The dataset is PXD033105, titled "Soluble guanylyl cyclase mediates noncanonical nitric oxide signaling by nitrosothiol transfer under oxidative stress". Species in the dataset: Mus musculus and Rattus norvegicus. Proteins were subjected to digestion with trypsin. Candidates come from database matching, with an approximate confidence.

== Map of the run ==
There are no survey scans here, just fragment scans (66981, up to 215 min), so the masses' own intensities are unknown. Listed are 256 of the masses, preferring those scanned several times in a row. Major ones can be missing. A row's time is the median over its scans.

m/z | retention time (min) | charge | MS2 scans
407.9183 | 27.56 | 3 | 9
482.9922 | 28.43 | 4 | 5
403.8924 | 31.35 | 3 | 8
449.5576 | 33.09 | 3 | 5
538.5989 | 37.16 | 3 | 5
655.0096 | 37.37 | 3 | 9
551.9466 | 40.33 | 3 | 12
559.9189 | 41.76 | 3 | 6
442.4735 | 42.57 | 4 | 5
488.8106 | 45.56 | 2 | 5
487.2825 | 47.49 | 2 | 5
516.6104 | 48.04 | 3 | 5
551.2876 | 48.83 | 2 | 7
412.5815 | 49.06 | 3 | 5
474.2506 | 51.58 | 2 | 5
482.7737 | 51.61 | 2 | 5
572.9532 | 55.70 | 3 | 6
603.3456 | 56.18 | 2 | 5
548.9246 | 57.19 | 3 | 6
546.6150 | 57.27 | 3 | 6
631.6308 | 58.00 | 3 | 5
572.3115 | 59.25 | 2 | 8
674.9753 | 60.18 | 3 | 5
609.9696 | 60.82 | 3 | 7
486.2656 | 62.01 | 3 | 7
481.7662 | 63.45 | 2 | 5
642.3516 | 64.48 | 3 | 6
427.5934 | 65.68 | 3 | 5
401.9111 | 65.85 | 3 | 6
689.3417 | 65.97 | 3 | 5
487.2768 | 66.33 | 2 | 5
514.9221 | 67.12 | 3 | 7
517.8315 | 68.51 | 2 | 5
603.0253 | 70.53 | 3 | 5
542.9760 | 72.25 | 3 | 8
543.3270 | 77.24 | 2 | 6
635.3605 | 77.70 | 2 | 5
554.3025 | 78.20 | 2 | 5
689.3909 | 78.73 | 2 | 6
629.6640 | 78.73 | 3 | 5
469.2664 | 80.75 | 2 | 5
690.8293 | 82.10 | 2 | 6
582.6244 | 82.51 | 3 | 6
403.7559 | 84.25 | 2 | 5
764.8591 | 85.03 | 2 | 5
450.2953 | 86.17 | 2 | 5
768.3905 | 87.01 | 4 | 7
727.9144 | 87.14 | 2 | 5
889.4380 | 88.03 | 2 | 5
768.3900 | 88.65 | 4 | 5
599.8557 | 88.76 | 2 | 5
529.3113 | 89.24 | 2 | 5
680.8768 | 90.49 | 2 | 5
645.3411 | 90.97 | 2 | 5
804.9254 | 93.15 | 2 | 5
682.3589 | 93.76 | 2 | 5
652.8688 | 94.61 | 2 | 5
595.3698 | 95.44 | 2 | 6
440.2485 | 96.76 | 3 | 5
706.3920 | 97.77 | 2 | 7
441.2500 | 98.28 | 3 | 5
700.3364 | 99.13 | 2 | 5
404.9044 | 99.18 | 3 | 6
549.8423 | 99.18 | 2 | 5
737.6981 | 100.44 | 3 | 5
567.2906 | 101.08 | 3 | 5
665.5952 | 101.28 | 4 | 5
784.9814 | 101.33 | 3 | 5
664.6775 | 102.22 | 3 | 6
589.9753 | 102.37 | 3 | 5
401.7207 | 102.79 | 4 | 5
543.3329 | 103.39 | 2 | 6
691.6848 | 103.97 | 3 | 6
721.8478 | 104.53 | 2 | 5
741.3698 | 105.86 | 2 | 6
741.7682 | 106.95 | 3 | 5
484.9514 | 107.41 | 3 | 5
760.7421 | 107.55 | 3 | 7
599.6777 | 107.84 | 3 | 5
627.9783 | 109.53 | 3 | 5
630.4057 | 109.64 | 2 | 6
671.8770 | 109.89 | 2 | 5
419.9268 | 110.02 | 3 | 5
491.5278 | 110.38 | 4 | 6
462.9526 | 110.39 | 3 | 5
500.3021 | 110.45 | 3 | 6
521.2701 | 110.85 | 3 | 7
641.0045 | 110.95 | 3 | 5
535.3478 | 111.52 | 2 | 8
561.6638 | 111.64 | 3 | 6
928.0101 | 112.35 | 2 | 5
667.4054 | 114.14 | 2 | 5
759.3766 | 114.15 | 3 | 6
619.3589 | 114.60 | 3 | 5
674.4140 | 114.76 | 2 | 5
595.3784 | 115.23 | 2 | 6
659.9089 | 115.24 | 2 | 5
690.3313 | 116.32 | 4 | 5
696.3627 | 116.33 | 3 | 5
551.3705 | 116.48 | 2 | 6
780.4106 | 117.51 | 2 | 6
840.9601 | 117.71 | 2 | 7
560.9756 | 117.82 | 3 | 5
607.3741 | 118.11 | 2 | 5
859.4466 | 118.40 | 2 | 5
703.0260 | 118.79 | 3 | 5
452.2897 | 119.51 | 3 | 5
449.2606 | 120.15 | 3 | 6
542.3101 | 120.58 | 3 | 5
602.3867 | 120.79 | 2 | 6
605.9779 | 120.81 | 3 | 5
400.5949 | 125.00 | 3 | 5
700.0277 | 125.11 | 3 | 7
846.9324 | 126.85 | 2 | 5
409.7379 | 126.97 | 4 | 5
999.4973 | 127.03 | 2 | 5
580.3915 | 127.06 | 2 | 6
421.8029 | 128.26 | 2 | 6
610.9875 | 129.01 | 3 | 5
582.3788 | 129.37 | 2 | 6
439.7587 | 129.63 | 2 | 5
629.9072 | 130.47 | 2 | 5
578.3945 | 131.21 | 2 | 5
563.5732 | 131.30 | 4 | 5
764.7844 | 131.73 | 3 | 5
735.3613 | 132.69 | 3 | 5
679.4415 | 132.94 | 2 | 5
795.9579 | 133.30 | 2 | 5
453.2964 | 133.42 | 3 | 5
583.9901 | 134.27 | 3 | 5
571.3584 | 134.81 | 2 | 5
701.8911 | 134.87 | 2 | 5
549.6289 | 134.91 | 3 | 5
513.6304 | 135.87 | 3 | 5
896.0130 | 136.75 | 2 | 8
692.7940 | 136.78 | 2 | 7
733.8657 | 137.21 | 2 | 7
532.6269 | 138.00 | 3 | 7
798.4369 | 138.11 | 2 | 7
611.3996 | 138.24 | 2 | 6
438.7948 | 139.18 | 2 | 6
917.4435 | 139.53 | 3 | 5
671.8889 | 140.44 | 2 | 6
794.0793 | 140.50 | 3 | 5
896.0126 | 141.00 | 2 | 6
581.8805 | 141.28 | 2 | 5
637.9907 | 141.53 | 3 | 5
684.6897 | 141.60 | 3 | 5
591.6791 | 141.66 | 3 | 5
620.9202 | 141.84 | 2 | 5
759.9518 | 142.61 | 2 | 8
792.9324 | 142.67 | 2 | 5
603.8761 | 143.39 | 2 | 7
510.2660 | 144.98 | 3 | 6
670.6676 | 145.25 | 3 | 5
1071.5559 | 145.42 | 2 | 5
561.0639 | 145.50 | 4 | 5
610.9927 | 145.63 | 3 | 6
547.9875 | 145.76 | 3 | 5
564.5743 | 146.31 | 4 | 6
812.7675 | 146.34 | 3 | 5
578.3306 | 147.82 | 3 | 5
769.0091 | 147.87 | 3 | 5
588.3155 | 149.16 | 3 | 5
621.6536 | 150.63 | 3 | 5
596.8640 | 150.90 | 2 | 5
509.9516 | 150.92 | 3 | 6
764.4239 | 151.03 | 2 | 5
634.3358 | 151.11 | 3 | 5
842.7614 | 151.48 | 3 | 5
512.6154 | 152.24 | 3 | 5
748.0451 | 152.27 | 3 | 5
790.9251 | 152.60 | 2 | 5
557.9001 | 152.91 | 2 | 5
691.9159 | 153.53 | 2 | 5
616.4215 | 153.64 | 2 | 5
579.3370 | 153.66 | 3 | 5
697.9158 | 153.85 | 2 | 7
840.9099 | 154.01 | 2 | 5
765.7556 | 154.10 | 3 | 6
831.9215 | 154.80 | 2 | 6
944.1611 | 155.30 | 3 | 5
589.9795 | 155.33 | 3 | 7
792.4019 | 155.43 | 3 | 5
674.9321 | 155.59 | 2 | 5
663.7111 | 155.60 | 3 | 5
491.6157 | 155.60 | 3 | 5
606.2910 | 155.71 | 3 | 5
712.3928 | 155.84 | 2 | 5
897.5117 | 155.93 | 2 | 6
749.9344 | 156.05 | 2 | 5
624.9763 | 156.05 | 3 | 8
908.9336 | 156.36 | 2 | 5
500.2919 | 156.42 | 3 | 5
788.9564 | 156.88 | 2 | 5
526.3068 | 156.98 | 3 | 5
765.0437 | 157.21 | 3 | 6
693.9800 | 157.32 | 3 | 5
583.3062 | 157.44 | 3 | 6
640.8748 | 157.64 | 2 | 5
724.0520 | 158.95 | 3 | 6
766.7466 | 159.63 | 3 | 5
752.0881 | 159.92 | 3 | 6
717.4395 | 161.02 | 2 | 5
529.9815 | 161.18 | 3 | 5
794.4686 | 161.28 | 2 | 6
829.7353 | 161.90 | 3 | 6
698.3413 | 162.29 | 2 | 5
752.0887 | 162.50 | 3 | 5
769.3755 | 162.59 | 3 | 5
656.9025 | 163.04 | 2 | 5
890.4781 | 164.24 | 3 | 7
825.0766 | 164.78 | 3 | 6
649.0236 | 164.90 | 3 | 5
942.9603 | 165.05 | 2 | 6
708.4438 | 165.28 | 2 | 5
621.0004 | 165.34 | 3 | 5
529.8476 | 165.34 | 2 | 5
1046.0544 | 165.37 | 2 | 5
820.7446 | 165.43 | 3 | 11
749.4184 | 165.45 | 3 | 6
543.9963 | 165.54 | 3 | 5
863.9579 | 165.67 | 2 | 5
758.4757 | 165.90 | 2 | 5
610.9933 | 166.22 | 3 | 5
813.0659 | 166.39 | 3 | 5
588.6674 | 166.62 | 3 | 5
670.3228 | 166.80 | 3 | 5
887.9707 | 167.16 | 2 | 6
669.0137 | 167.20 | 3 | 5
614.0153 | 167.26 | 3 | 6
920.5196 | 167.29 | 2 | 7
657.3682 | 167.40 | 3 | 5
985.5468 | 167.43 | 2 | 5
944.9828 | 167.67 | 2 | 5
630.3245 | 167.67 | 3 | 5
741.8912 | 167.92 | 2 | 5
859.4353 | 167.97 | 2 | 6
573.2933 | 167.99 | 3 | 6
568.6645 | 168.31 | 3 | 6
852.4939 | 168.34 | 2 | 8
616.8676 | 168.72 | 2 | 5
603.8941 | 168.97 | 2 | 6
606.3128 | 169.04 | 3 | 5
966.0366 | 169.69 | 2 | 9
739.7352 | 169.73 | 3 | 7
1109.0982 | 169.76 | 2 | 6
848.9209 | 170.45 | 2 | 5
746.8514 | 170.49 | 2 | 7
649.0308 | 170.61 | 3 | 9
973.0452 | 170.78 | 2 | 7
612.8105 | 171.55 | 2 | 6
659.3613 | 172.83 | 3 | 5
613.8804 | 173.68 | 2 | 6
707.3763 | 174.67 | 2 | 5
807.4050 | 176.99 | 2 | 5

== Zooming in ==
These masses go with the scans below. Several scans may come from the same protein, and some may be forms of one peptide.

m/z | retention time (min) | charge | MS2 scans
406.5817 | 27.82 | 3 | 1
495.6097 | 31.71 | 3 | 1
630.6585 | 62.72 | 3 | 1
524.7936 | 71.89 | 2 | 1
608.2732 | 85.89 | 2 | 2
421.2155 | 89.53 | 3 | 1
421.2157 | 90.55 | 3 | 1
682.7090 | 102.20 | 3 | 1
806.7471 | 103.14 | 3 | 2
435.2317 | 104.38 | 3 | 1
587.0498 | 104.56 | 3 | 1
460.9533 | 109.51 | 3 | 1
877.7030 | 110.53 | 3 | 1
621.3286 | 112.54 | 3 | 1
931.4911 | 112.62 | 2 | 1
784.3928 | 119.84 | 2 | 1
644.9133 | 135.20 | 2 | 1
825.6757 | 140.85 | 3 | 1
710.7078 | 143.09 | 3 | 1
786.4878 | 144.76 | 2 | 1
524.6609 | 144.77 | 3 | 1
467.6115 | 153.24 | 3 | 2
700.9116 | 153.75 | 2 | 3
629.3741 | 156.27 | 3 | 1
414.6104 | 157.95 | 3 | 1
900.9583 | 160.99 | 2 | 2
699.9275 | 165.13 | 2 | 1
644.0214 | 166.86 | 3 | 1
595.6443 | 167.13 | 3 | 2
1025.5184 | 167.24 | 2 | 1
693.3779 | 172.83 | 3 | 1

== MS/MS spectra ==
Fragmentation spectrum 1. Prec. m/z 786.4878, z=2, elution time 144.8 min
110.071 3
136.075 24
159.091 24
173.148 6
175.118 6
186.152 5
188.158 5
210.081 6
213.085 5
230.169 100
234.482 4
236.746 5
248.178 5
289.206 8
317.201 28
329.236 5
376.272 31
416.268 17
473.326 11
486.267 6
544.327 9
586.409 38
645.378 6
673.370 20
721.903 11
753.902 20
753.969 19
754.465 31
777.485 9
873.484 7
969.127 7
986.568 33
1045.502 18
Possible identities:
  [+229.1629]-SVQETVLPIK[+229.1629], high, 99%
From: Methyl-CpG-binding protein 2 (Mecp2, Q00566, Rattus norvegicus)
Fragment annotation:
230.169	whole tag
289.206	a1+
317.201	b1+
376.272	y1+
416.268	b2+
544.327	b3+
586.409	y3+
645.378	a4+
673.370	b4+
777.485	parent-H2O++
873.484	b6+
986.568	b7+

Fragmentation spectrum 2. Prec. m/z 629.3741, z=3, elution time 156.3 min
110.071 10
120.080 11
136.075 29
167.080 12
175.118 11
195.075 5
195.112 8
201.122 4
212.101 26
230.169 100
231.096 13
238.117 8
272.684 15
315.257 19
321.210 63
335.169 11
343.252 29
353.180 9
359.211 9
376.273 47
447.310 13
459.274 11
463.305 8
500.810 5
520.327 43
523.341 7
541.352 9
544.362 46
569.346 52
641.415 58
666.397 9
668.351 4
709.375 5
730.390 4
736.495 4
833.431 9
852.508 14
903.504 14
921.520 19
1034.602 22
Possible identities:
  [+229.1629]-LPEPPASLPNPPAK[+229.1629], high, 99%
From: Ribonuclease H2 subunit B (Rnaseh2b, Q5XI96, Rattus norvegicus)
Fragment annotation:
195.112	internal-PP
201.122	internal-SL
212.101	internal-PN
230.169	whole tag
272.684	y3++
315.257	a1+
321.210	y4++
343.252	b1+
353.180	internal-PPAS
376.273	y1+
447.310	y2+
541.352	a3+
544.362	y3+
569.346	b3+
641.415	y4+
666.397	b4+
852.508	y6+
903.504	b7-H2O+
921.520	b7+
1034.602	b8+

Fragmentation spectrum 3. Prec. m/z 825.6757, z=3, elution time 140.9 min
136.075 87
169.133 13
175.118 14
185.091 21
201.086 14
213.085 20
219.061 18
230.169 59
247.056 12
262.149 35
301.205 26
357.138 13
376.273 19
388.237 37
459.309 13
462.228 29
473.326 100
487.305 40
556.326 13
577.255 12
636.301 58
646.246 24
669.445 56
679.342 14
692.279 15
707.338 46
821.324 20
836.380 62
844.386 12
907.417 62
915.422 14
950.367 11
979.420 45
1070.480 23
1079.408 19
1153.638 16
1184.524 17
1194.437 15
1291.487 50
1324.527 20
Possible identities:
  [+229.1629]-ASVC[+45.9877]AEAYNPDEEEDDAESR, high, 99%
From: cAMP-dependent protein kinase type II-beta regulatory subunit (Prkar2b, P12369, Rattus norvegicus)
Fragment annotation:
136.075	imm(Y)
175.118	y1+
185.091	internal-PD-CO
201.086	internal-AE
213.085	internal-PD
230.169	whole tag
262.149	y2+
301.205	b1+
388.237	b2+
459.309	a3+
462.228	y4+
487.305	b3+
577.255	y5+
636.301	b4+
646.246	y11++
679.342	a5+
692.279	y6+
707.338	b5+
821.324	y7+
836.380	b6+
907.417	b7+
950.367	y8+
1070.480	b8+
1079.408	y9+
1184.524	b9+
1194.437	y10+
1291.487	y11+

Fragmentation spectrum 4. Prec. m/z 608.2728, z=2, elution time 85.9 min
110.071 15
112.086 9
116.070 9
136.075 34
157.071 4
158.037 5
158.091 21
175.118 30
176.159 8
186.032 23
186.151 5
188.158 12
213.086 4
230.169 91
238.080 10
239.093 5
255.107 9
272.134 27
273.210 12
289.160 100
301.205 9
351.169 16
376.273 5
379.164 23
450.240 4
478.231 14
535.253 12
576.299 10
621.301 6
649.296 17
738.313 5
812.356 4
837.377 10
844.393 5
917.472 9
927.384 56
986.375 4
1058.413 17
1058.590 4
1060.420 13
Possible identities:
  [+229.1629]-C[+45.9877]VGNYDNR, high, 99%
From: cAMP-dependent protein kinase type II-beta regulatory subunit (Prkar2b, P12369, Rattus norvegicus)
Fragment annotation:
112.086	imm(R-NH3)
136.075	imm(Y)
158.091	y1-NH3+
175.118	y1+
230.169	whole tag
272.134	y2-NH3+
289.160	y2+
351.169	a1+
379.164	b1+
450.240	a2+
478.231	b2+
535.253	b3+
621.301	a4+
649.296	b4+
738.313	y6+
812.356	b5+
837.377	y7+
927.384	b6+

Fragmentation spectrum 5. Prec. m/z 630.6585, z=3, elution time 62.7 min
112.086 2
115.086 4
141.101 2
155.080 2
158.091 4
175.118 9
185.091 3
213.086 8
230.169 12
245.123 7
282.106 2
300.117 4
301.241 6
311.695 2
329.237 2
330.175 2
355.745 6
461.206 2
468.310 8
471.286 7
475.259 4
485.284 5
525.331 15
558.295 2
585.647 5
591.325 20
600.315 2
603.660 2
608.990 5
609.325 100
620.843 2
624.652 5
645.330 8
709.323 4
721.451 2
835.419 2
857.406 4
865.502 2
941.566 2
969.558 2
Possible identities:
  [+229.1629]-VRGPVSGSPDSM[+15.9949]NVSR, fairly high, 90%
From: Inhibitor of nuclear factor kappa-B kinase subunit beta (Ikbkb, Q9QY78, Rattus norvegicus)
Fragment annotation:
112.086	imm(R-NH3)
158.091	y1-NH3+
175.118	y1+
230.169	whole tag
245.123	y2-NH3+
282.106	internal-SPD-H2O
300.117	internal-SPD
301.241	a1+
311.695	b4-NH3++
329.237	b1+
461.206	y8++
468.310	b2-NH3+
475.259	y4+
485.284	b8++
525.331	b3-NH3+
558.295	y5-CH4SO+
591.325	b10++
609.325	parent-CH4SO+++
624.652	parent-H2O+++
645.330	y6-CH4SO+
709.323	y6+
721.451	b5-NH3+
857.406	y8-CH4SO+
865.502	b7-NH3+
941.566	a8+
969.558	b8+

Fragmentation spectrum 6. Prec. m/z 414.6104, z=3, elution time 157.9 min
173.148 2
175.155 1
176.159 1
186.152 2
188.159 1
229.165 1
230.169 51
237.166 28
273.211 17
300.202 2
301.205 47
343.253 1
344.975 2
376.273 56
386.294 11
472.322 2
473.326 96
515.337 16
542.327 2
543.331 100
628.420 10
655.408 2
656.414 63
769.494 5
Possible identities:
  [+229.1629]-ALELLPK[+229.1629], high, 98%
From: Inhibitor of nuclear factor kappa-B kinase subunit beta (Ikbkb, Q9QY78, Rattus norvegicus)
Fragment annotation:
230.169	whole tag
237.166	y2++
273.211	a1+
301.205	b1+
376.273	y1+
386.294	a2+
473.326	y2+
515.337	a3+
543.331	b3+
628.420	a4+
656.414	b4+
769.494	b5+

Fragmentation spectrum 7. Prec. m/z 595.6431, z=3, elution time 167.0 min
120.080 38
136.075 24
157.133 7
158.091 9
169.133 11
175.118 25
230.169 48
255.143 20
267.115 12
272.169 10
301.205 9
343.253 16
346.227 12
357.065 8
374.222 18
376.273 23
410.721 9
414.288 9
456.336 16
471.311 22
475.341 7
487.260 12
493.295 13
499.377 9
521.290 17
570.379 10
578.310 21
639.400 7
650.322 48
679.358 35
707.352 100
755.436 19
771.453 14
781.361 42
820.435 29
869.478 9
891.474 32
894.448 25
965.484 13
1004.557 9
Possible identities:
  [+229.1629]-GSFGELALMYNTPR, high, 99%
From: cAMP-dependent protein kinase type II-beta regulatory subunit (Prkar2b, P12369, Rattus norvegicus) (or a close relative)
Fragment annotation:
120.080	imm(F)
136.075	imm(Y)
158.091	y1-NH3+
175.118	y1+
230.169	whole tag
255.143	y2-NH3+
272.169	y2+
346.227	a2+
374.222	b2+
487.260	y4+
493.295	a3+
521.290	b3+
578.310	b4+
650.322	y5+
679.358	a5+
707.352	b5+
781.361	y6+
820.435	b6+
891.474	b7+
894.448	y7+
965.484	y8+
1004.557	b8+
Further peaks fit a co-eluting peptide: [+229.1629]-AIGVSNFNPLQIER [z=3] - b2+ 414.288, b3+ 471.311, b4+ 570.379, y6+ 755.436, b6+ 771.453, y7+ 869.478

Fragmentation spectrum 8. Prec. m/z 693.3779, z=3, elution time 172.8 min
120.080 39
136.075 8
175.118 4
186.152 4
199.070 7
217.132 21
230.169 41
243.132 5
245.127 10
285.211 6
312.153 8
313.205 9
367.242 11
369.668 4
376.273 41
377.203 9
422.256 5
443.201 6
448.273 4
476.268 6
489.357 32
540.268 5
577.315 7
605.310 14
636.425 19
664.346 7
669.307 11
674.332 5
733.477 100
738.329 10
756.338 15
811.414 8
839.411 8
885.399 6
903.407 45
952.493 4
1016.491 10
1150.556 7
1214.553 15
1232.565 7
Possible identities:
  [+229.1629]-M[+15.9949]YESFIESLPFLK[+229.1629], high, 99%
From: cAMP-dependent protein kinase type II-beta regulatory subunit (Prkar2b, P12369, Rattus norvegicus)
Fragment annotation:
120.080	imm(F)
136.075	imm(Y)
217.132	internal-PF-CO
230.169	whole tag
243.132	internal-IE
245.127	internal-PF
367.242	y4++
376.273	y1+
377.203	b1+
476.268	b2-CH4SO+
489.357	y2+
540.268	b2+
605.310	b3-CH4SO+
636.425	y3+
669.307	b3+
733.477	y4+
738.329	b4-H2O+
756.338	b4+
839.411	b5-CH4SO+
885.399	b5-H2O+
903.407	b5+
952.493	b6-CH4SO+
1016.491	b6+
1214.553	b8-H2O+
1232.565	b8+

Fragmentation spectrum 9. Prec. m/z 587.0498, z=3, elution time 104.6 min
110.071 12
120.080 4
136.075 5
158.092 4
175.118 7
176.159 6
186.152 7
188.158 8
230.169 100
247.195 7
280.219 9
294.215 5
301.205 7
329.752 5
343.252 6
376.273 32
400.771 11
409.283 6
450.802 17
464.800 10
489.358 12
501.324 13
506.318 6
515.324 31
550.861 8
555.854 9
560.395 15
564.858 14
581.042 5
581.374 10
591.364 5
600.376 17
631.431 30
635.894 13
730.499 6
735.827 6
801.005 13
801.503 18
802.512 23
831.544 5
Possible identities:
  [+229.1629]-K[+229.1629]VNQTVAALK[+229.1629], high, 99%
From: Ribonuclease H2 subunit B (Rnaseh2b, Q5XI96, Rattus norvegicus)
Fragment annotation:
230.169	whole tag
294.215	b1++
376.273	y1+
400.771	b3++
464.800	b4++
489.358	y2+
506.318	b5-H2O++
515.324	b5++
555.854	b6-H2O++
560.395	y3+
564.858	b6++
581.042	parent-H2O+++
581.374	parent-NH3+++
600.376	b7++
631.431	y4+
635.894	b8++
730.499	y5+
831.544	y6+

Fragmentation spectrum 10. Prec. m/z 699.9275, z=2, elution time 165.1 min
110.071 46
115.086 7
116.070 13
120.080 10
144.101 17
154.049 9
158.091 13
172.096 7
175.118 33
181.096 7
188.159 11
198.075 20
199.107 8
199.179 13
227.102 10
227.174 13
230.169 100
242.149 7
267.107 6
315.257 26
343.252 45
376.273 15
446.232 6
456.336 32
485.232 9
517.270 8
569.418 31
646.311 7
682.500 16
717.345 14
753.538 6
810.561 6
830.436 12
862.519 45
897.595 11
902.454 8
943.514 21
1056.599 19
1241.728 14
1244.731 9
Possible identities:
  [+229.1629]-LLLLAGSPTER, high, 99%
From: Rho GTPase-activating protein 29 (Arhgap29, Q5PQJ5, Rattus norvegicus)
Fragment annotation:
158.091	y1-NH3+
175.118	y1+
181.096	internal-PT-H2O
199.107	internal-PT
199.179	internal-LL-CO
227.174	internal-LL
230.169	whole tag
242.149	internal-LAG
315.257	a1+
343.252	b1+
456.336	b2+
485.232	y4-NH3+
569.418	b3+
646.311	y6+
682.500	b4+
717.345	y7+
753.538	b5+
810.561	b6+
830.436	y8+
897.595	b7+
943.514	y9+
1056.599	y10+

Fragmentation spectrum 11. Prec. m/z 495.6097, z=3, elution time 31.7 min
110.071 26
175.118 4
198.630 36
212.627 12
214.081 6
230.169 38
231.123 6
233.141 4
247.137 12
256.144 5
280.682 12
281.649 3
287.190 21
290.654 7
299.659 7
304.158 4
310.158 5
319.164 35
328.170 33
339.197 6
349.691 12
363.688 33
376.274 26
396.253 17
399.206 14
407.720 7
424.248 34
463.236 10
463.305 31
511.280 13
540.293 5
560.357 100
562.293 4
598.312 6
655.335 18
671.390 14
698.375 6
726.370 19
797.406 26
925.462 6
Possible identities:
  [+229.1629]-GHSSGAAQPSK[+229.1629], high, 99%
From: Rho GTPase-activating protein 29 (Arhgap29, Q5PQJ5, Rattus norvegicus)
Fragment annotation:
110.071	imm(H)
212.627	b2++
230.169	whole tag
247.137	b3-H2O++
256.144	b3++
280.682	y3++
287.190	b1+
290.654	b4-H2O++
299.659	b4++
319.164	b5-H2O++
328.170	b5++
363.688	b6++
376.274	y1+
396.253	a2+
399.206	b7++
424.248	b2+
463.236	b8++
463.305	y2+
511.280	b3+
560.357	y3+
598.312	b4+
655.335	b5+
671.390	y4-NH3+
698.375	a6+
726.370	b6+
797.406	b7+
925.462	b8+

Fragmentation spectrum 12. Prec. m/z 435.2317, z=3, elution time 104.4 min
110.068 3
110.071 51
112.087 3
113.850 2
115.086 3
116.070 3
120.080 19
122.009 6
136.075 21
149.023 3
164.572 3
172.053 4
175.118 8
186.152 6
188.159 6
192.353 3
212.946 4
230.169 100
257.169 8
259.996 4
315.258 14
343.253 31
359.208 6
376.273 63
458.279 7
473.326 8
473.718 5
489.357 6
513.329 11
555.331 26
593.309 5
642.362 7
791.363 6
Possible identities:
  [+229.1629]-LPDSC[+45.9877]HK[+229.1629], medium, 70%
  none of these, very low, 30%
From: Rho GTPase-activating protein 29 (Arhgap29, Q5PQJ5, Rattus norvegicus), if the peptide is right
Fragment annotation:
110.071	imm(H)
230.169	whole tag
257.169	y2++
315.258	a1+
343.253	b1+
376.273	y1+
513.329	y2+
555.331	b3+
642.362	b4+
791.363	b5+

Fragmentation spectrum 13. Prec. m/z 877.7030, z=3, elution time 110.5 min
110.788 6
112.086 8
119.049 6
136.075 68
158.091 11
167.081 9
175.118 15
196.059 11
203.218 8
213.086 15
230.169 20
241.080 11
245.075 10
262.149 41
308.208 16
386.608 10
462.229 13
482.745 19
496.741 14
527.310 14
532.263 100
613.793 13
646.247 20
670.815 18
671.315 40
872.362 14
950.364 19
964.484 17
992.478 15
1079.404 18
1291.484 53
Relative to scan 3, this peptide measures about 156.08 Da heavier. Recurring here: scan 3's y1+, y2+, y4+, y8+, y9+, y11+ and y11++. Shifted by that mass: that scan's b6+ to 992.478 (b7+ here).
Possible identities:
  [+229.1629]-RASVC[+45.9877]AEAYNPDEEEDDAESR, fairly high, 90%
From: cAMP-dependent protein kinase type II-beta regulatory subunit (Prkar2b, P12369, Rattus norvegicus)
Fragment annotation:
112.086	imm(R-NH3)
136.075	imm(Y)
158.091	y1-NH3+
175.118	y1+
213.086	internal-PD
230.169	whole tag
245.075	internal-DE
262.149	y2+
462.229	y4+
496.741	b7++
527.310	b3-NH3+
532.263	b8++
613.793	b9++
646.247	y11++
670.815	b10++
950.364	y8+
964.484	a7+
992.478	b7+
1079.404	y9+
1291.484	y11+

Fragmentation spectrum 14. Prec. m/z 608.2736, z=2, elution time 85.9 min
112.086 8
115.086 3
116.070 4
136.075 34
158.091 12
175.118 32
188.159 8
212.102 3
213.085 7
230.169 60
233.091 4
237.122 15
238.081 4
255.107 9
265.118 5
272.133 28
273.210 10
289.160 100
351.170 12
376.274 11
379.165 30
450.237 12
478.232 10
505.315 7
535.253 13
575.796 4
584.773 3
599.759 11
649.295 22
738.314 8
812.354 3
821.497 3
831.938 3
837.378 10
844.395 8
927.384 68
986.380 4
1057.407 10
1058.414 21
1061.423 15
Same precursor as scan 4 and at about the same time. Shared peaks include scan 4's b3+, b4+, b5+, b6+, y1+, y2+, y6+ and y7+.
Possible identities:
  [+229.1629]-C[+45.9877]VGNYDNR, high, 99%
From: cAMP-dependent protein kinase type II-beta regulatory subunit (Prkar2b, P12369, Rattus norvegicus)
Fragment annotation:
112.086	imm(R-NH3)
136.075	imm(Y)
158.091	y1-NH3+
175.118	y1+
230.169	whole tag
272.133	y2-NH3+
289.160	y2+
351.170	a1+
379.165	b1+
450.237	a2+
478.232	b2+
535.253	b3+
599.759	parent-NH3++
649.295	b4+
738.314	y6+
812.354	b5+
837.378	y7+
927.384	b6+

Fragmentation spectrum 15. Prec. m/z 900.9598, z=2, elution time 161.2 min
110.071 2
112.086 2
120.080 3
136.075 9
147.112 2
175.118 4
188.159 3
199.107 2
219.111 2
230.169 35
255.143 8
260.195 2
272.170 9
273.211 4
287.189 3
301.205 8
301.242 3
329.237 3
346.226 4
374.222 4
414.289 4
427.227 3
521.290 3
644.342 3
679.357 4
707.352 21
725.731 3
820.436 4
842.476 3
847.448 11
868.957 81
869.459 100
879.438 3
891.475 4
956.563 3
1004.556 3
Against scan 7, the neutral mass is about 16.00 Da heavier. Shared peaks include scan 7's b2+, b3+, b5+, b6+, b7+, b8+, y1+ and y2+.
Possible identities:
  [+229.1629]-GSFGELALM[+15.9949]YNTPR, high, 99%
From: cAMP-dependent protein kinase type II-beta regulatory subunit (Prkar2b, P12369, Rattus norvegicus) (or a close relative)
Fragment annotation:
112.086	imm(R-NH3)
120.080	imm(F)
136.075	imm(Y)
175.118	y1+
230.169	whole tag
255.143	y2-NH3+
272.170	y2+
287.189	b1+
346.226	a2+
374.222	b2+
521.290	b3+
679.357	a5+
707.352	b5+
820.436	b6+
868.957	parent-CH4SO++
869.459	parent-CH4SO++ M+1
891.475	b7+
1004.556	b8+

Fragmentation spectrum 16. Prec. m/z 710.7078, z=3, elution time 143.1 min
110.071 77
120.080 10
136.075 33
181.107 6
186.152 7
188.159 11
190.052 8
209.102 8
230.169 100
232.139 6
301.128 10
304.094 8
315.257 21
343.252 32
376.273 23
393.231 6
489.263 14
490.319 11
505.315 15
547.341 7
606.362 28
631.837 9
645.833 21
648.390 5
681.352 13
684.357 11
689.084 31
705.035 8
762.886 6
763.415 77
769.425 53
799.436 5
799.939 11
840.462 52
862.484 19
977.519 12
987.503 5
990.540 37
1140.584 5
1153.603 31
Possible identities:
  [+229.1629]-IFGTDVQYHAYTEK[+229.1629], high, 99%
From: Methylsterol monooxygenase 1 (Msmo1, O35532, Rattus norvegicus)
Fragment annotation:
110.071	imm(H)
120.080	imm(F)
136.075	imm(Y)
181.107	internal-HA-CO
209.102	internal-HA
230.169	whole tag
301.128	internal-YH
315.257	a1+
343.252	b1+
376.273	y1+
489.263	y6++
490.319	b2+
505.315	y2+
547.341	b3+
606.362	y3+
645.833	b9++
648.390	b4+
681.352	b10++
684.357	y9++
705.035	parent-NH3+++
762.886	b11++
763.415	b5+
769.425	y4+
840.462	y5+
862.484	b6+
977.519	y6+
990.540	b7+
1140.584	y7+
1153.603	b8+

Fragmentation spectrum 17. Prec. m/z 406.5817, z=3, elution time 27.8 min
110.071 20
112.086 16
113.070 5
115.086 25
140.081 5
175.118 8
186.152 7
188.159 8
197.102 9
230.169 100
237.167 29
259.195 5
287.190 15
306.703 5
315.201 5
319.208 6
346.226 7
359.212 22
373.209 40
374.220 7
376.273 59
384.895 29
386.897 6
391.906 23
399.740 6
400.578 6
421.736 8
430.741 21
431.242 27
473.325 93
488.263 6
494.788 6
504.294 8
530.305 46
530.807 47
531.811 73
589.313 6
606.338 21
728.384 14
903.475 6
Possible identities:
  [+229.1629]-GSGTGRPK[+229.1629], high, 99%
From: Methyl-CpG-binding protein 2 (Mecp2, Q00566, Rattus norvegicus)
Fragment annotation:
112.086	imm(R-NH3)
230.169	whole tag
237.167	y2++
259.195	a1+
287.190	b1+
306.703	y3-NH3++
346.226	a2+
373.209	b6++
374.220	b2+
376.273	y1+
400.578	parent-H2O+++
421.736	b7++
431.242	b3+
473.325	y2+
589.313	b5+
728.384	b6-NH3+

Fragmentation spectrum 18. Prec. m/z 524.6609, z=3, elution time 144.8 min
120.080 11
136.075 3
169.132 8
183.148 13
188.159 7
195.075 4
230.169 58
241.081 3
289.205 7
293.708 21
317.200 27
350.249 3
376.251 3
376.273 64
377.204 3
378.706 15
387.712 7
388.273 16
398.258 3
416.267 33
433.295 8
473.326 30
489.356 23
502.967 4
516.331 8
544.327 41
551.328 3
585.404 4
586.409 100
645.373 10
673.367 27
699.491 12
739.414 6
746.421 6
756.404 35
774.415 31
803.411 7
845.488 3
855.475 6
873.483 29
Same neutral mass as scan 1, in a different charge state and at about the same time. Shared peaks include that scan's b1+, b2+, b3+, b4+, b6+, y1+ and y3+.
Possible identities:
  [+229.1629]-SVQETVLPIK[+229.1629], high, 99%
From: Methyl-CpG-binding protein 2 (Mecp2, Q00566, Rattus norvegicus)
Fragment annotation:
230.169	whole tag
289.205	a1+
293.708	y3++
317.200	b1+
350.249	y4++
376.273	y1+
388.273	a2+
398.258	b2-H2O+
416.267	b2+
489.356	y2+
516.331	a3+
544.327	b3+
586.409	y3+
645.373	a4+
673.367	b4+
699.491	y4+
746.421	a5+
756.404	b5-H2O+
774.415	b5+
845.488	a6+
855.475	b6-H2O+
873.483	b6+

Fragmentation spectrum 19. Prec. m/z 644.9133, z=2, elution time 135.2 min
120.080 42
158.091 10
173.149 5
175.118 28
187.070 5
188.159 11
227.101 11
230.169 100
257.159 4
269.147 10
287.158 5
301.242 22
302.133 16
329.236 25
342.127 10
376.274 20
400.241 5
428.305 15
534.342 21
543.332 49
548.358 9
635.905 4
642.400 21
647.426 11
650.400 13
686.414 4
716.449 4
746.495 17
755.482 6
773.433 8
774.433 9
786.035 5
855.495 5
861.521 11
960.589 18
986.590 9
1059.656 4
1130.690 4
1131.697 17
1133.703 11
Possible identities:
  [+229.1629]-VVDVIGTK[+229.1629], high, 99%
From: cAMP-dependent protein kinase type II-beta regulatory subunit (Prkar2b, P12369, Rattus norvegicus)
Fragment annotation:
230.169	whole tag
301.242	a1+
329.236	b1+
376.274	y1+
428.305	b2+
534.342	y3+
543.332	b3+
635.905	parent-H2O++
642.400	b4+
647.426	y4+
746.495	y5+
755.482	b5+
861.521	y6+
960.589	y7+

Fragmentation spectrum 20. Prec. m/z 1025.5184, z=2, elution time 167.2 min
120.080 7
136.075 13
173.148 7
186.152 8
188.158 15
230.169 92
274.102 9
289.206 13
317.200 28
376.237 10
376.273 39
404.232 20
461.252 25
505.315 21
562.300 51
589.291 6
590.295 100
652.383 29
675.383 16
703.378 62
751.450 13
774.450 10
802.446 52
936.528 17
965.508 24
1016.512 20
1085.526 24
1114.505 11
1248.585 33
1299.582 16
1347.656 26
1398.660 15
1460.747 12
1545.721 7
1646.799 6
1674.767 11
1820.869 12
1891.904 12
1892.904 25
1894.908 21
Possible identities:
  [+229.1629]-SSGEIVYC[+45.9877]GQVFEK[+229.1629], high, 99%
From: Large ribosomal subunit protein eL20 (Rpl18a, P62718, Rattus norvegicus)
Fragment annotation:
120.080	imm(F)
136.075	imm(Y)
230.169	whole tag
274.102	internal-SGE
289.206	a1+
317.200	b1+
376.237	a2+
376.273	y1+
404.232	b2+
461.252	b3+
505.315	y2+
562.300	a4+
590.295	b4+
652.383	y3+
675.383	a5+
703.378	b5+
751.450	y4+
774.450	a6+
802.446	b6+
936.528	y6+
965.508	b7+
1016.512	parent-H2O++
1085.526	y7+
1114.505	b8+
1248.585	y8+
1299.582	b10+
1347.656	y9+
1398.660	b11+
1460.747	y10+
1545.721	b12+
1646.799	y12+
1674.767	b13+

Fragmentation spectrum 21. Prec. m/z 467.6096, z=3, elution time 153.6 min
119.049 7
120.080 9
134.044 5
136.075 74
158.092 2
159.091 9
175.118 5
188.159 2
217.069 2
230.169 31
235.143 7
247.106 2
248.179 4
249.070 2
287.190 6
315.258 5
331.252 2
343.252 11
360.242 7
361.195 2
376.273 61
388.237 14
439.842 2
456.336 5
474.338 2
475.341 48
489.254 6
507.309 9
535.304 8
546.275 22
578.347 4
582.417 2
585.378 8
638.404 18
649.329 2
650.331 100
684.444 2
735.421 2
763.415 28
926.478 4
Possible identities:
  [+229.1629]-GTFDIYVK[+229.1629], high, 99%
From: cAMP-dependent protein kinase type II-beta regulatory subunit (Prkar2b, P12369, Rattus norvegicus)
Fragment annotation:
120.080	imm(F)
136.075	imm(Y)
230.169	whole tag
287.190	b1+
360.242	a2+
376.273	y1+
388.237	b2+
475.341	y2+
507.309	a3+
535.304	b3+
638.404	y3+
650.331	b4+
735.421	a5+
763.415	b5+
926.478	b6+

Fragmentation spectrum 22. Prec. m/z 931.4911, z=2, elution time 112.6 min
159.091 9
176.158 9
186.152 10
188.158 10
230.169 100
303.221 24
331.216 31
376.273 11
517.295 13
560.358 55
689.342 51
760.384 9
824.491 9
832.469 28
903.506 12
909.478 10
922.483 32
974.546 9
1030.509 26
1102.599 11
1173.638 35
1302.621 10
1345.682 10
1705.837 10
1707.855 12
Possible identities:
  [+229.1629]-TWGDAGAAAGGGTPSK[+229.1629], high, 99%
From: cAMP-dependent protein kinase type II-beta regulatory subunit (Prkar2b, P12369, Rattus norvegicus)
Fragment annotation:
159.091	imm(W)
230.169	whole tag
303.221	a1+
331.216	b1+
376.273	y1+
517.295	b2+
560.358	y3+
689.342	b4+
760.384	b5+
832.469	y7+
903.506	y8+
922.483	parent-H2O++
974.546	y9+
1030.509	b9+
1102.599	y11+
1173.638	y12+
1302.621	b13+
1345.682	y14+

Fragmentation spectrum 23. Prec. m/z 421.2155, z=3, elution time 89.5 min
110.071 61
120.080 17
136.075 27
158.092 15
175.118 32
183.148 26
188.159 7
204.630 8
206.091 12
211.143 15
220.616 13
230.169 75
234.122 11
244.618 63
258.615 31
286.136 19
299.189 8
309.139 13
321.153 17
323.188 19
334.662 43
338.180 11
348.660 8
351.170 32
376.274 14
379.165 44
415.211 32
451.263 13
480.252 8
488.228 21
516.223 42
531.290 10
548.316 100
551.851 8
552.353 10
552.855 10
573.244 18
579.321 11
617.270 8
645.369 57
Possible identities:
  [+229.1629]-C[+45.9877]HTPPLYR, high, 99%
From: Large ribosomal subunit protein eL20 (Rpl18a, P62718, Rattus norvegicus)
Fragment annotation:
110.071	imm(H)
136.075	imm(Y)
158.092	y1-NH3+
175.118	y1+
183.148	internal-PL-CO
211.143	internal-PL
230.169	whole tag
258.615	b2++
309.139	b3++
321.153	y2-NH3+
323.188	y5++
338.180	y2+
348.660	b4-H2O++
351.170	a1+
379.165	b1+
415.211	parent-H2O+++
451.263	y3+
488.228	a2+
516.223	b2+
531.290	y4-NH3+
548.316	y4+
617.270	b3+
645.369	y5+

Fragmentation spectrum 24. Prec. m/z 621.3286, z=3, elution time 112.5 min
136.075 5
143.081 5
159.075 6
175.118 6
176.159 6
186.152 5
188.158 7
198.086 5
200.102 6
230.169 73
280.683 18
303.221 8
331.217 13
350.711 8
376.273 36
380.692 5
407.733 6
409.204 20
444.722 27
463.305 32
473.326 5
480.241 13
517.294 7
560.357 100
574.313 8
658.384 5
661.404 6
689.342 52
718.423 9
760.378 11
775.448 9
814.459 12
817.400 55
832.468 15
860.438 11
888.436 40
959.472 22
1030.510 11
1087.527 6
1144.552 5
The same neutral mass as scan 22, in a different charge state and at about the same time. Shared peaks include that scan's b1+, b2+, b4+, b5+, b9+, y1+, y3+ and y7+.
Possible identities:
  [+229.1629]-TWGDAGAAAGGGTPSK[+229.1629], high, 99%
From: cAMP-dependent protein kinase type II-beta regulatory subunit (Prkar2b, P12369, Rattus norvegicus)
Fragment annotation:
143.081	internal-AA
159.075	internal-GT
200.102	internal-AGA
230.169	whole tag
280.683	y3++
303.221	a1+
331.217	b1+
350.711	y5-H2O++
376.273	y1+
407.733	y7-H2O++
463.305	y2+
517.294	b2+
560.357	y3+
574.313	b3+
661.404	y4+
689.342	b4+
718.423	y5+
760.378	b5+
775.448	y6+
814.459	y7-H2O+
817.400	b6+
832.468	y7+
860.438	a7+
888.436	b7+
959.472	b8+
1030.510	b9+
1087.527	b10+
1144.552	b11+

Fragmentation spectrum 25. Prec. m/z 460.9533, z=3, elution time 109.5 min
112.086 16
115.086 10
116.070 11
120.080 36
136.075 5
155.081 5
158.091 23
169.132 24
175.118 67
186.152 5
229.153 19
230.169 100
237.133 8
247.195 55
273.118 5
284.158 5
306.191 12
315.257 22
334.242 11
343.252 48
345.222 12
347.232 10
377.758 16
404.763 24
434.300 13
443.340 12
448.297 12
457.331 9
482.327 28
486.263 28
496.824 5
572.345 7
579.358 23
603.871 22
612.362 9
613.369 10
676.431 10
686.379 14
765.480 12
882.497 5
Possible identities:
  [+229.1629]-LRPVSLPVDR, high, 99%
From: Rho GTPase-activating protein 29 (Arhgap29, Q5PQJ5, Rattus norvegicus)
Fragment annotation:
112.086	imm(R-NH3)
158.091	y1-NH3+
175.118	y1+
230.169	whole tag
273.118	y2-NH3+
284.158	internal-PVS
315.257	a1+
343.252	b1+
448.297	b6++
482.327	b2-NH3+
486.263	y4+
496.824	b7++
603.871	b9++
686.379	y6+
765.480	b5-NH3+
882.497	y8+

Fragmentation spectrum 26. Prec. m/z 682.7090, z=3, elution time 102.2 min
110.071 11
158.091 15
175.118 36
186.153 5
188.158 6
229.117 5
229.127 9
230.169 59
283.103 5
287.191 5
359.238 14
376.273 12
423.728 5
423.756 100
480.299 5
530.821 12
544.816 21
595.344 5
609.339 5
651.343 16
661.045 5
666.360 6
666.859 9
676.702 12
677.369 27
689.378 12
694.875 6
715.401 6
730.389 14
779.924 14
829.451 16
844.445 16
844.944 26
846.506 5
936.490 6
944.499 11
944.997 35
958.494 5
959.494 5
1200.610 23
Possible identities:
  [+229.1629]-GK[+229.1629]SDIEENGAVEIAR, high, 99%
From: cAMP-dependent protein kinase type II-beta regulatory subunit (Prkar2b, P12369, Rattus norvegicus)
Fragment annotation:
158.091	y1-NH3+
175.118	y1+
229.117	internal-DI
229.127	y2-NH3+
230.169	whole tag
287.191	b1+
359.238	y3+
423.756	b4++
480.299	b5++
544.816	b6++
609.339	b7++
666.360	b8++
666.859	b8++ M+1
676.702	parent-H2O+++
694.875	b9++
715.401	y7+
730.389	b10++
779.924	b11++
829.451	y8+
844.445	b12++
844.944	b12++ M+1
846.506	b4+
958.494	y9+
959.494	y9+ M+1
1200.610	y11+

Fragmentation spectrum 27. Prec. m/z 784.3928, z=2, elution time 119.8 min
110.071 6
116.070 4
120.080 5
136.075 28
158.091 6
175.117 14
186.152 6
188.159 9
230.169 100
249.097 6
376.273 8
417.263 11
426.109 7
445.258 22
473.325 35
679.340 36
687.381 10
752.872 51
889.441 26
Possible identities:
  [+229.1629]-AGSLESDGC[+45.9877]PK[+229.1629], high, 99%
From: Methyl-CpG-binding protein 2 (Mecp2, Q00566, Rattus norvegicus)
Fragment annotation:
230.169	whole tag
376.273	y1+
417.263	a3+
445.258	b3+
473.325	y2+
679.340	y4+
687.381	b5+
889.441	b7+

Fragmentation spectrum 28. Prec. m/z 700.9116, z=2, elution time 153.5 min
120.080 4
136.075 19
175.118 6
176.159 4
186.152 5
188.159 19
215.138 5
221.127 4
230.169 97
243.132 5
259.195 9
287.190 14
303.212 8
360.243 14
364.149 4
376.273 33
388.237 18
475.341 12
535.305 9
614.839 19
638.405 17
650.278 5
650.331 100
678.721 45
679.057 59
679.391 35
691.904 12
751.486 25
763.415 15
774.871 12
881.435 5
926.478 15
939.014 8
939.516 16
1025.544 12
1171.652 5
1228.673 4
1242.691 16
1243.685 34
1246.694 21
The same neutral mass as scan 21, in a different charge state and at about the same time. Shared peaks include scan 21's b2+, b3+, b4+, b5+, b6+, y1+, y2+ and y3+.
Possible identities:
  [+229.1629]-GTFDIYVK[+229.1629], high, 99%
From: cAMP-dependent protein kinase type II-beta regulatory subunit (Prkar2b, P12369, Rattus norvegicus)
Fragment annotation:
120.080	imm(F)
136.075	imm(Y)
230.169	whole tag
259.195	a1+
287.190	b1+
360.243	a2+
364.149	internal-TFD
376.273	y1+
388.237	b2+
475.341	y2+
535.305	b3+
638.405	y3+
650.331	b4+
691.904	parent-H2O++
751.486	y4+
763.415	b5+
926.478	b6+
1025.544	b7+

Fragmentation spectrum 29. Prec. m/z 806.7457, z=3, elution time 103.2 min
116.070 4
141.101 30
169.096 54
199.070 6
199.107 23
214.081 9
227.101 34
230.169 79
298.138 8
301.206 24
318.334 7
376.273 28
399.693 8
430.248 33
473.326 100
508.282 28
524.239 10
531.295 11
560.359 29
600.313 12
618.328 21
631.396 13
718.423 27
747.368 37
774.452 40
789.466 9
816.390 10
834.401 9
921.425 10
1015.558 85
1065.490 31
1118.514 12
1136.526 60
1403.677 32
Possible identities:
  [+229.1629]-AETSESSGSAPAVPEASASPK[+229.1629], high, 99%
From: Methyl-CpG-binding protein 2 (Mecp2, Q00566, Rattus norvegicus)
Fragment annotation:
141.101	internal-AP-CO
169.096	internal-AP
199.107	internal-PE-CO
227.101	internal-PE
230.169	whole tag
298.138	internal-PEA
301.206	b1+
376.273	y1+
430.248	b2+
473.326	y2+
508.282	y8++
531.295	b3+
560.359	y3+
600.313	b4-H2O+
618.328	b4+
631.396	y4+
718.423	y5+
747.368	b5+
789.466	y6+
816.390	b6-H2O+
834.401	b6+
921.425	b7+
1015.558	y8+
1065.490	b9+
1118.514	b10-H2O+
1136.526	b10+
1403.677	b13+

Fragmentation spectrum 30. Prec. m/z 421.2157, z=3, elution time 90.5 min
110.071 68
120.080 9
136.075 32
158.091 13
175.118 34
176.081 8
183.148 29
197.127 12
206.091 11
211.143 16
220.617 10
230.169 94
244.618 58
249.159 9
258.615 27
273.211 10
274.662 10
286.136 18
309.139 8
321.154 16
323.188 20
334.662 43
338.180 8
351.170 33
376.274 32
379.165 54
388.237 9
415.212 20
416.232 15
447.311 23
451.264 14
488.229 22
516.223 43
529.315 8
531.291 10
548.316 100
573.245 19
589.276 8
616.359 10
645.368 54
The same precursor as scan 23. Shared peaks include that scan's b2++, b3++, y1+, y2+, y3+, y4+, y5+ and y5++.
Possible identities:
  [+229.1629]-C[+45.9877]HTPPLYR, high, 99%
From: Large ribosomal subunit protein eL20 (Rpl18a, P62718, Rattus norvegicus)
Fragment annotation:
110.071	imm(H)
136.075	imm(Y)
158.091	y1-NH3+
175.118	y1+
183.148	internal-PL-CO
211.143	internal-PL
230.169	whole tag
258.615	b2++
274.662	y4++
309.139	b3++
321.154	y2-NH3+
323.188	y5++
338.180	y2+
351.170	a1+
379.165	b1+
415.212	parent-H2O+++
451.264	y3+
488.229	a2+
516.223	b2+
531.291	y4-NH3+
548.316	y4+
589.276	a3+
645.368	y5+

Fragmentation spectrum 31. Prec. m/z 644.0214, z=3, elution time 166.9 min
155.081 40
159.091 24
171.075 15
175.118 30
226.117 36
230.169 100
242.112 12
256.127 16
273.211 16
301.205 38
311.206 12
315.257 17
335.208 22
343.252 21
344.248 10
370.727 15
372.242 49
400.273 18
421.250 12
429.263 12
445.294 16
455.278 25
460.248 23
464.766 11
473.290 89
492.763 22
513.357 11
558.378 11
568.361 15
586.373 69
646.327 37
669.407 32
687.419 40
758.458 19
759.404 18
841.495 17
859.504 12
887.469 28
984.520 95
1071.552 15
Possible identities:
  [+229.1629]-AATITATSPGALWGLDR, high, 99%
From: cAMP-dependent protein kinase type II-beta regulatory subunit (Prkar2b, P12369, Rattus norvegicus)
Fragment annotation:
155.081	internal-PG
159.091	imm(W)
175.118	y1+
226.117	internal-PGA
230.169	whole tag
242.112	internal-SPG
273.211	a1+
301.205	b1+
344.248	a2+
372.242	b2+
445.294	a3+
455.278	b3-H2O+
460.248	y4+
473.290	b3+
492.763	y9++
558.378	a4+
568.361	b4-H2O+
586.373	b4+
646.327	y5+
669.407	b5-H2O+
687.419	b5+
758.458	b6+
759.404	y6+
841.495	b7-H2O+
859.504	b7+
887.469	y8+
984.520	y9+
1071.552	y10+

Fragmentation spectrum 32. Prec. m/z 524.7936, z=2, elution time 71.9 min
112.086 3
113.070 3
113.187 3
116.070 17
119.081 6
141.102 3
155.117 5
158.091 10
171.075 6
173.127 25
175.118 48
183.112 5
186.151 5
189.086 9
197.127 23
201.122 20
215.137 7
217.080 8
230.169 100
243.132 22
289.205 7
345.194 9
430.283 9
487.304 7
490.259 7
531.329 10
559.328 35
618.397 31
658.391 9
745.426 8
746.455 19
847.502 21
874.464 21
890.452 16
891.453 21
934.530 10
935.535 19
Possible identities:
  [+229.1629]-SLEVSER, medium, 65%
  none of these, very low, 35%
From: cAMP-dependent protein kinase type II-beta regulatory subunit (Prkar2b, P12369, Rattus norvegicus), if the peptide is right
Fragment annotation:
112.086	imm(R-NH3)
158.091	y1-NH3+
175.118	y1+
230.169	whole tag
289.205	a1+
430.283	b2+
490.259	y4+
531.329	a3+
559.328	b3+
658.391	b4+
745.426	b5+
874.464	b6+

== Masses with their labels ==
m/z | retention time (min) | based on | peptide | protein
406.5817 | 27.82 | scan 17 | [+229.1629]-GSGTGRPK[+229.1629] | Mecp2
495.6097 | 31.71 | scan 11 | [+229.1629]-GHSSGAAQPSK[+229.1629] | Arhgap29
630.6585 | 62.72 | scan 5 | [+229.1629]-VRGPVSGSPDSM[+15.9949]NVSR | Ikbkb
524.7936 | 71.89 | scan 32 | [+229.1629]-SLEVSER (uncertain) | Prkar2b, if the peptide is right
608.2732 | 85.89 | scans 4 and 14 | [+229.1629]-C[+45.9877]VGNYDNR | Prkar2b
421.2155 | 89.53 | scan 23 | [+229.1629]-C[+45.9877]HTPPLYR | Rpl18a
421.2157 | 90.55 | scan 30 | [+229.1629]-C[+45.9877]HTPPLYR | Rpl18a
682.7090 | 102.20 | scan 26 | [+229.1629]-GK[+229.1629]SDIEENGAVEIAR | Prkar2b
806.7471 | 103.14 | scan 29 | [+229.1629]-AETSESSGSAPAVPEASASPK[+229.1629] | Mecp2
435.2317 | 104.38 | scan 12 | [+229.1629]-LPDSC[+45.9877]HK[+229.1629] (uncertain) | Arhgap29, if the peptide is right
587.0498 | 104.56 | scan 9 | [+229.1629]-K[+229.1629]VNQTVAALK[+229.1629] | Rnaseh2b
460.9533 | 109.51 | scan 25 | [+229.1629]-LRPVSLPVDR | Arhgap29
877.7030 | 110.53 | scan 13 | [+229.1629]-RASVC[+45.9877]AEAYNPDEEEDDAESR | Prkar2b
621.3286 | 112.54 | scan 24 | [+229.1629]-TWGDAGAAAGGGTPSK[+229.1629] | Prkar2b
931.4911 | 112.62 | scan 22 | [+229.1629]-TWGDAGAAAGGGTPSK[+229.1629] | Prkar2b
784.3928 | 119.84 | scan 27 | [+229.1629]-AGSLESDGC[+45.9877]PK[+229.1629] | Mecp2
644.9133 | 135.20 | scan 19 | [+229.1629]-VVDVIGTK[+229.1629] | Prkar2b
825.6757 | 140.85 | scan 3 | [+229.1629]-ASVC[+45.9877]AEAYNPDEEEDDAESR | Prkar2b
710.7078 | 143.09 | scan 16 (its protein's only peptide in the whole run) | [+229.1629]-IFGTDVQYHAYTEK[+229.1629] | Msmo1 (rests on one peptide)
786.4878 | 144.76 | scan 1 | [+229.1629]-SVQETVLPIK[+229.1629] | Mecp2
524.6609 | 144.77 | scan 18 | [+229.1629]-SVQETVLPIK[+229.1629] | Mecp2
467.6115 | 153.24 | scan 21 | [+229.1629]-GTFDIYVK[+229.1629] | Prkar2b
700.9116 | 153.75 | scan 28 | [+229.1629]-GTFDIYVK[+229.1629] | Prkar2b
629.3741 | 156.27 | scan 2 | [+229.1629]-LPEPPASLPNPPAK[+229.1629] | Rnaseh2b
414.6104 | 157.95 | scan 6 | [+229.1629]-ALELLPK[+229.1629] | Ikbkb
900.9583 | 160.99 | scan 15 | [+229.1629]-GSFGELALM[+15.9949]YNTPR | Prkar2b (or a close relative)
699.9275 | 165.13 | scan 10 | [+229.1629]-LLLLAGSPTER | Arhgap29
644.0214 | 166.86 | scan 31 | [+229.1629]-AATITATSPGALWGLDR | Prkar2b
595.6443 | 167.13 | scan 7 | [+229.1629]-GSFGELALMYNTPR | Prkar2b (or a close relative)
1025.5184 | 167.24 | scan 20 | [+229.1629]-SSGEIVYC[+45.9877]GQVFEK[+229.1629] | Rpl18a
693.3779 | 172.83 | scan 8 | [+229.1629]-M[+15.9949]YESFIESLPFLK[+229.1629] | Prkar2b

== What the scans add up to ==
- Scans 1, 17, 18, 27 and 29: 4 peptides of Methyl-CpG-binding protein 2 (Mecp2, Q00566, Rattus norvegicus). These scans cover residues 62-82, 193-200, 295-304 and 419-429 of its 492 residues.
- Scans 2 and 9: 2 peptides of Ribonuclease H2 subunit B (Rnaseh2b, Q5XI96, Rattus norvegicus). These scans cover residues 166-175 and 230-243 of its 307 residues.
- Scans 3, 4, 7, 8, 13, 14, 15, 19, 21, 22, 24, 26, 28 and 31: 10 peptides of cAMP-dependent protein kinase type II-beta regulatory subunit (Prkar2b, P12369, Rattus norvegicus). These scans cover residues 57-72, 110-130, 195-202, 209-247, 264-276, 286-293 and 327-341 of its 416 residues. 1 of the peptides could also come from a close relative. Scan 32 may belong here too.
- Scans 5 and 6: 2 peptides of Inhibitor of nuclear factor kappa-B kinase subunit beta (Ikbkb, Q9QY78, Rattus norvegicus). These scans cover residues 622-628 and 665-680 of its 757 residues.
- Scans 10, 11 and 25: 3 peptides of Rho GTPase-activating protein 29 (Arhgap29, Q5PQJ5, Rattus norvegicus). These scans cover residues 1019-1039 and 1121-1131 of its 1266 residues. Scan 12 may belong here too.
- Scans 20, 23 and 30: 2 peptides of Large ribosomal subunit protein eL20 (Rpl18a, P62718, Rattus norvegicus). These scans cover residues 22-29 and 57-70 of its 176 residues.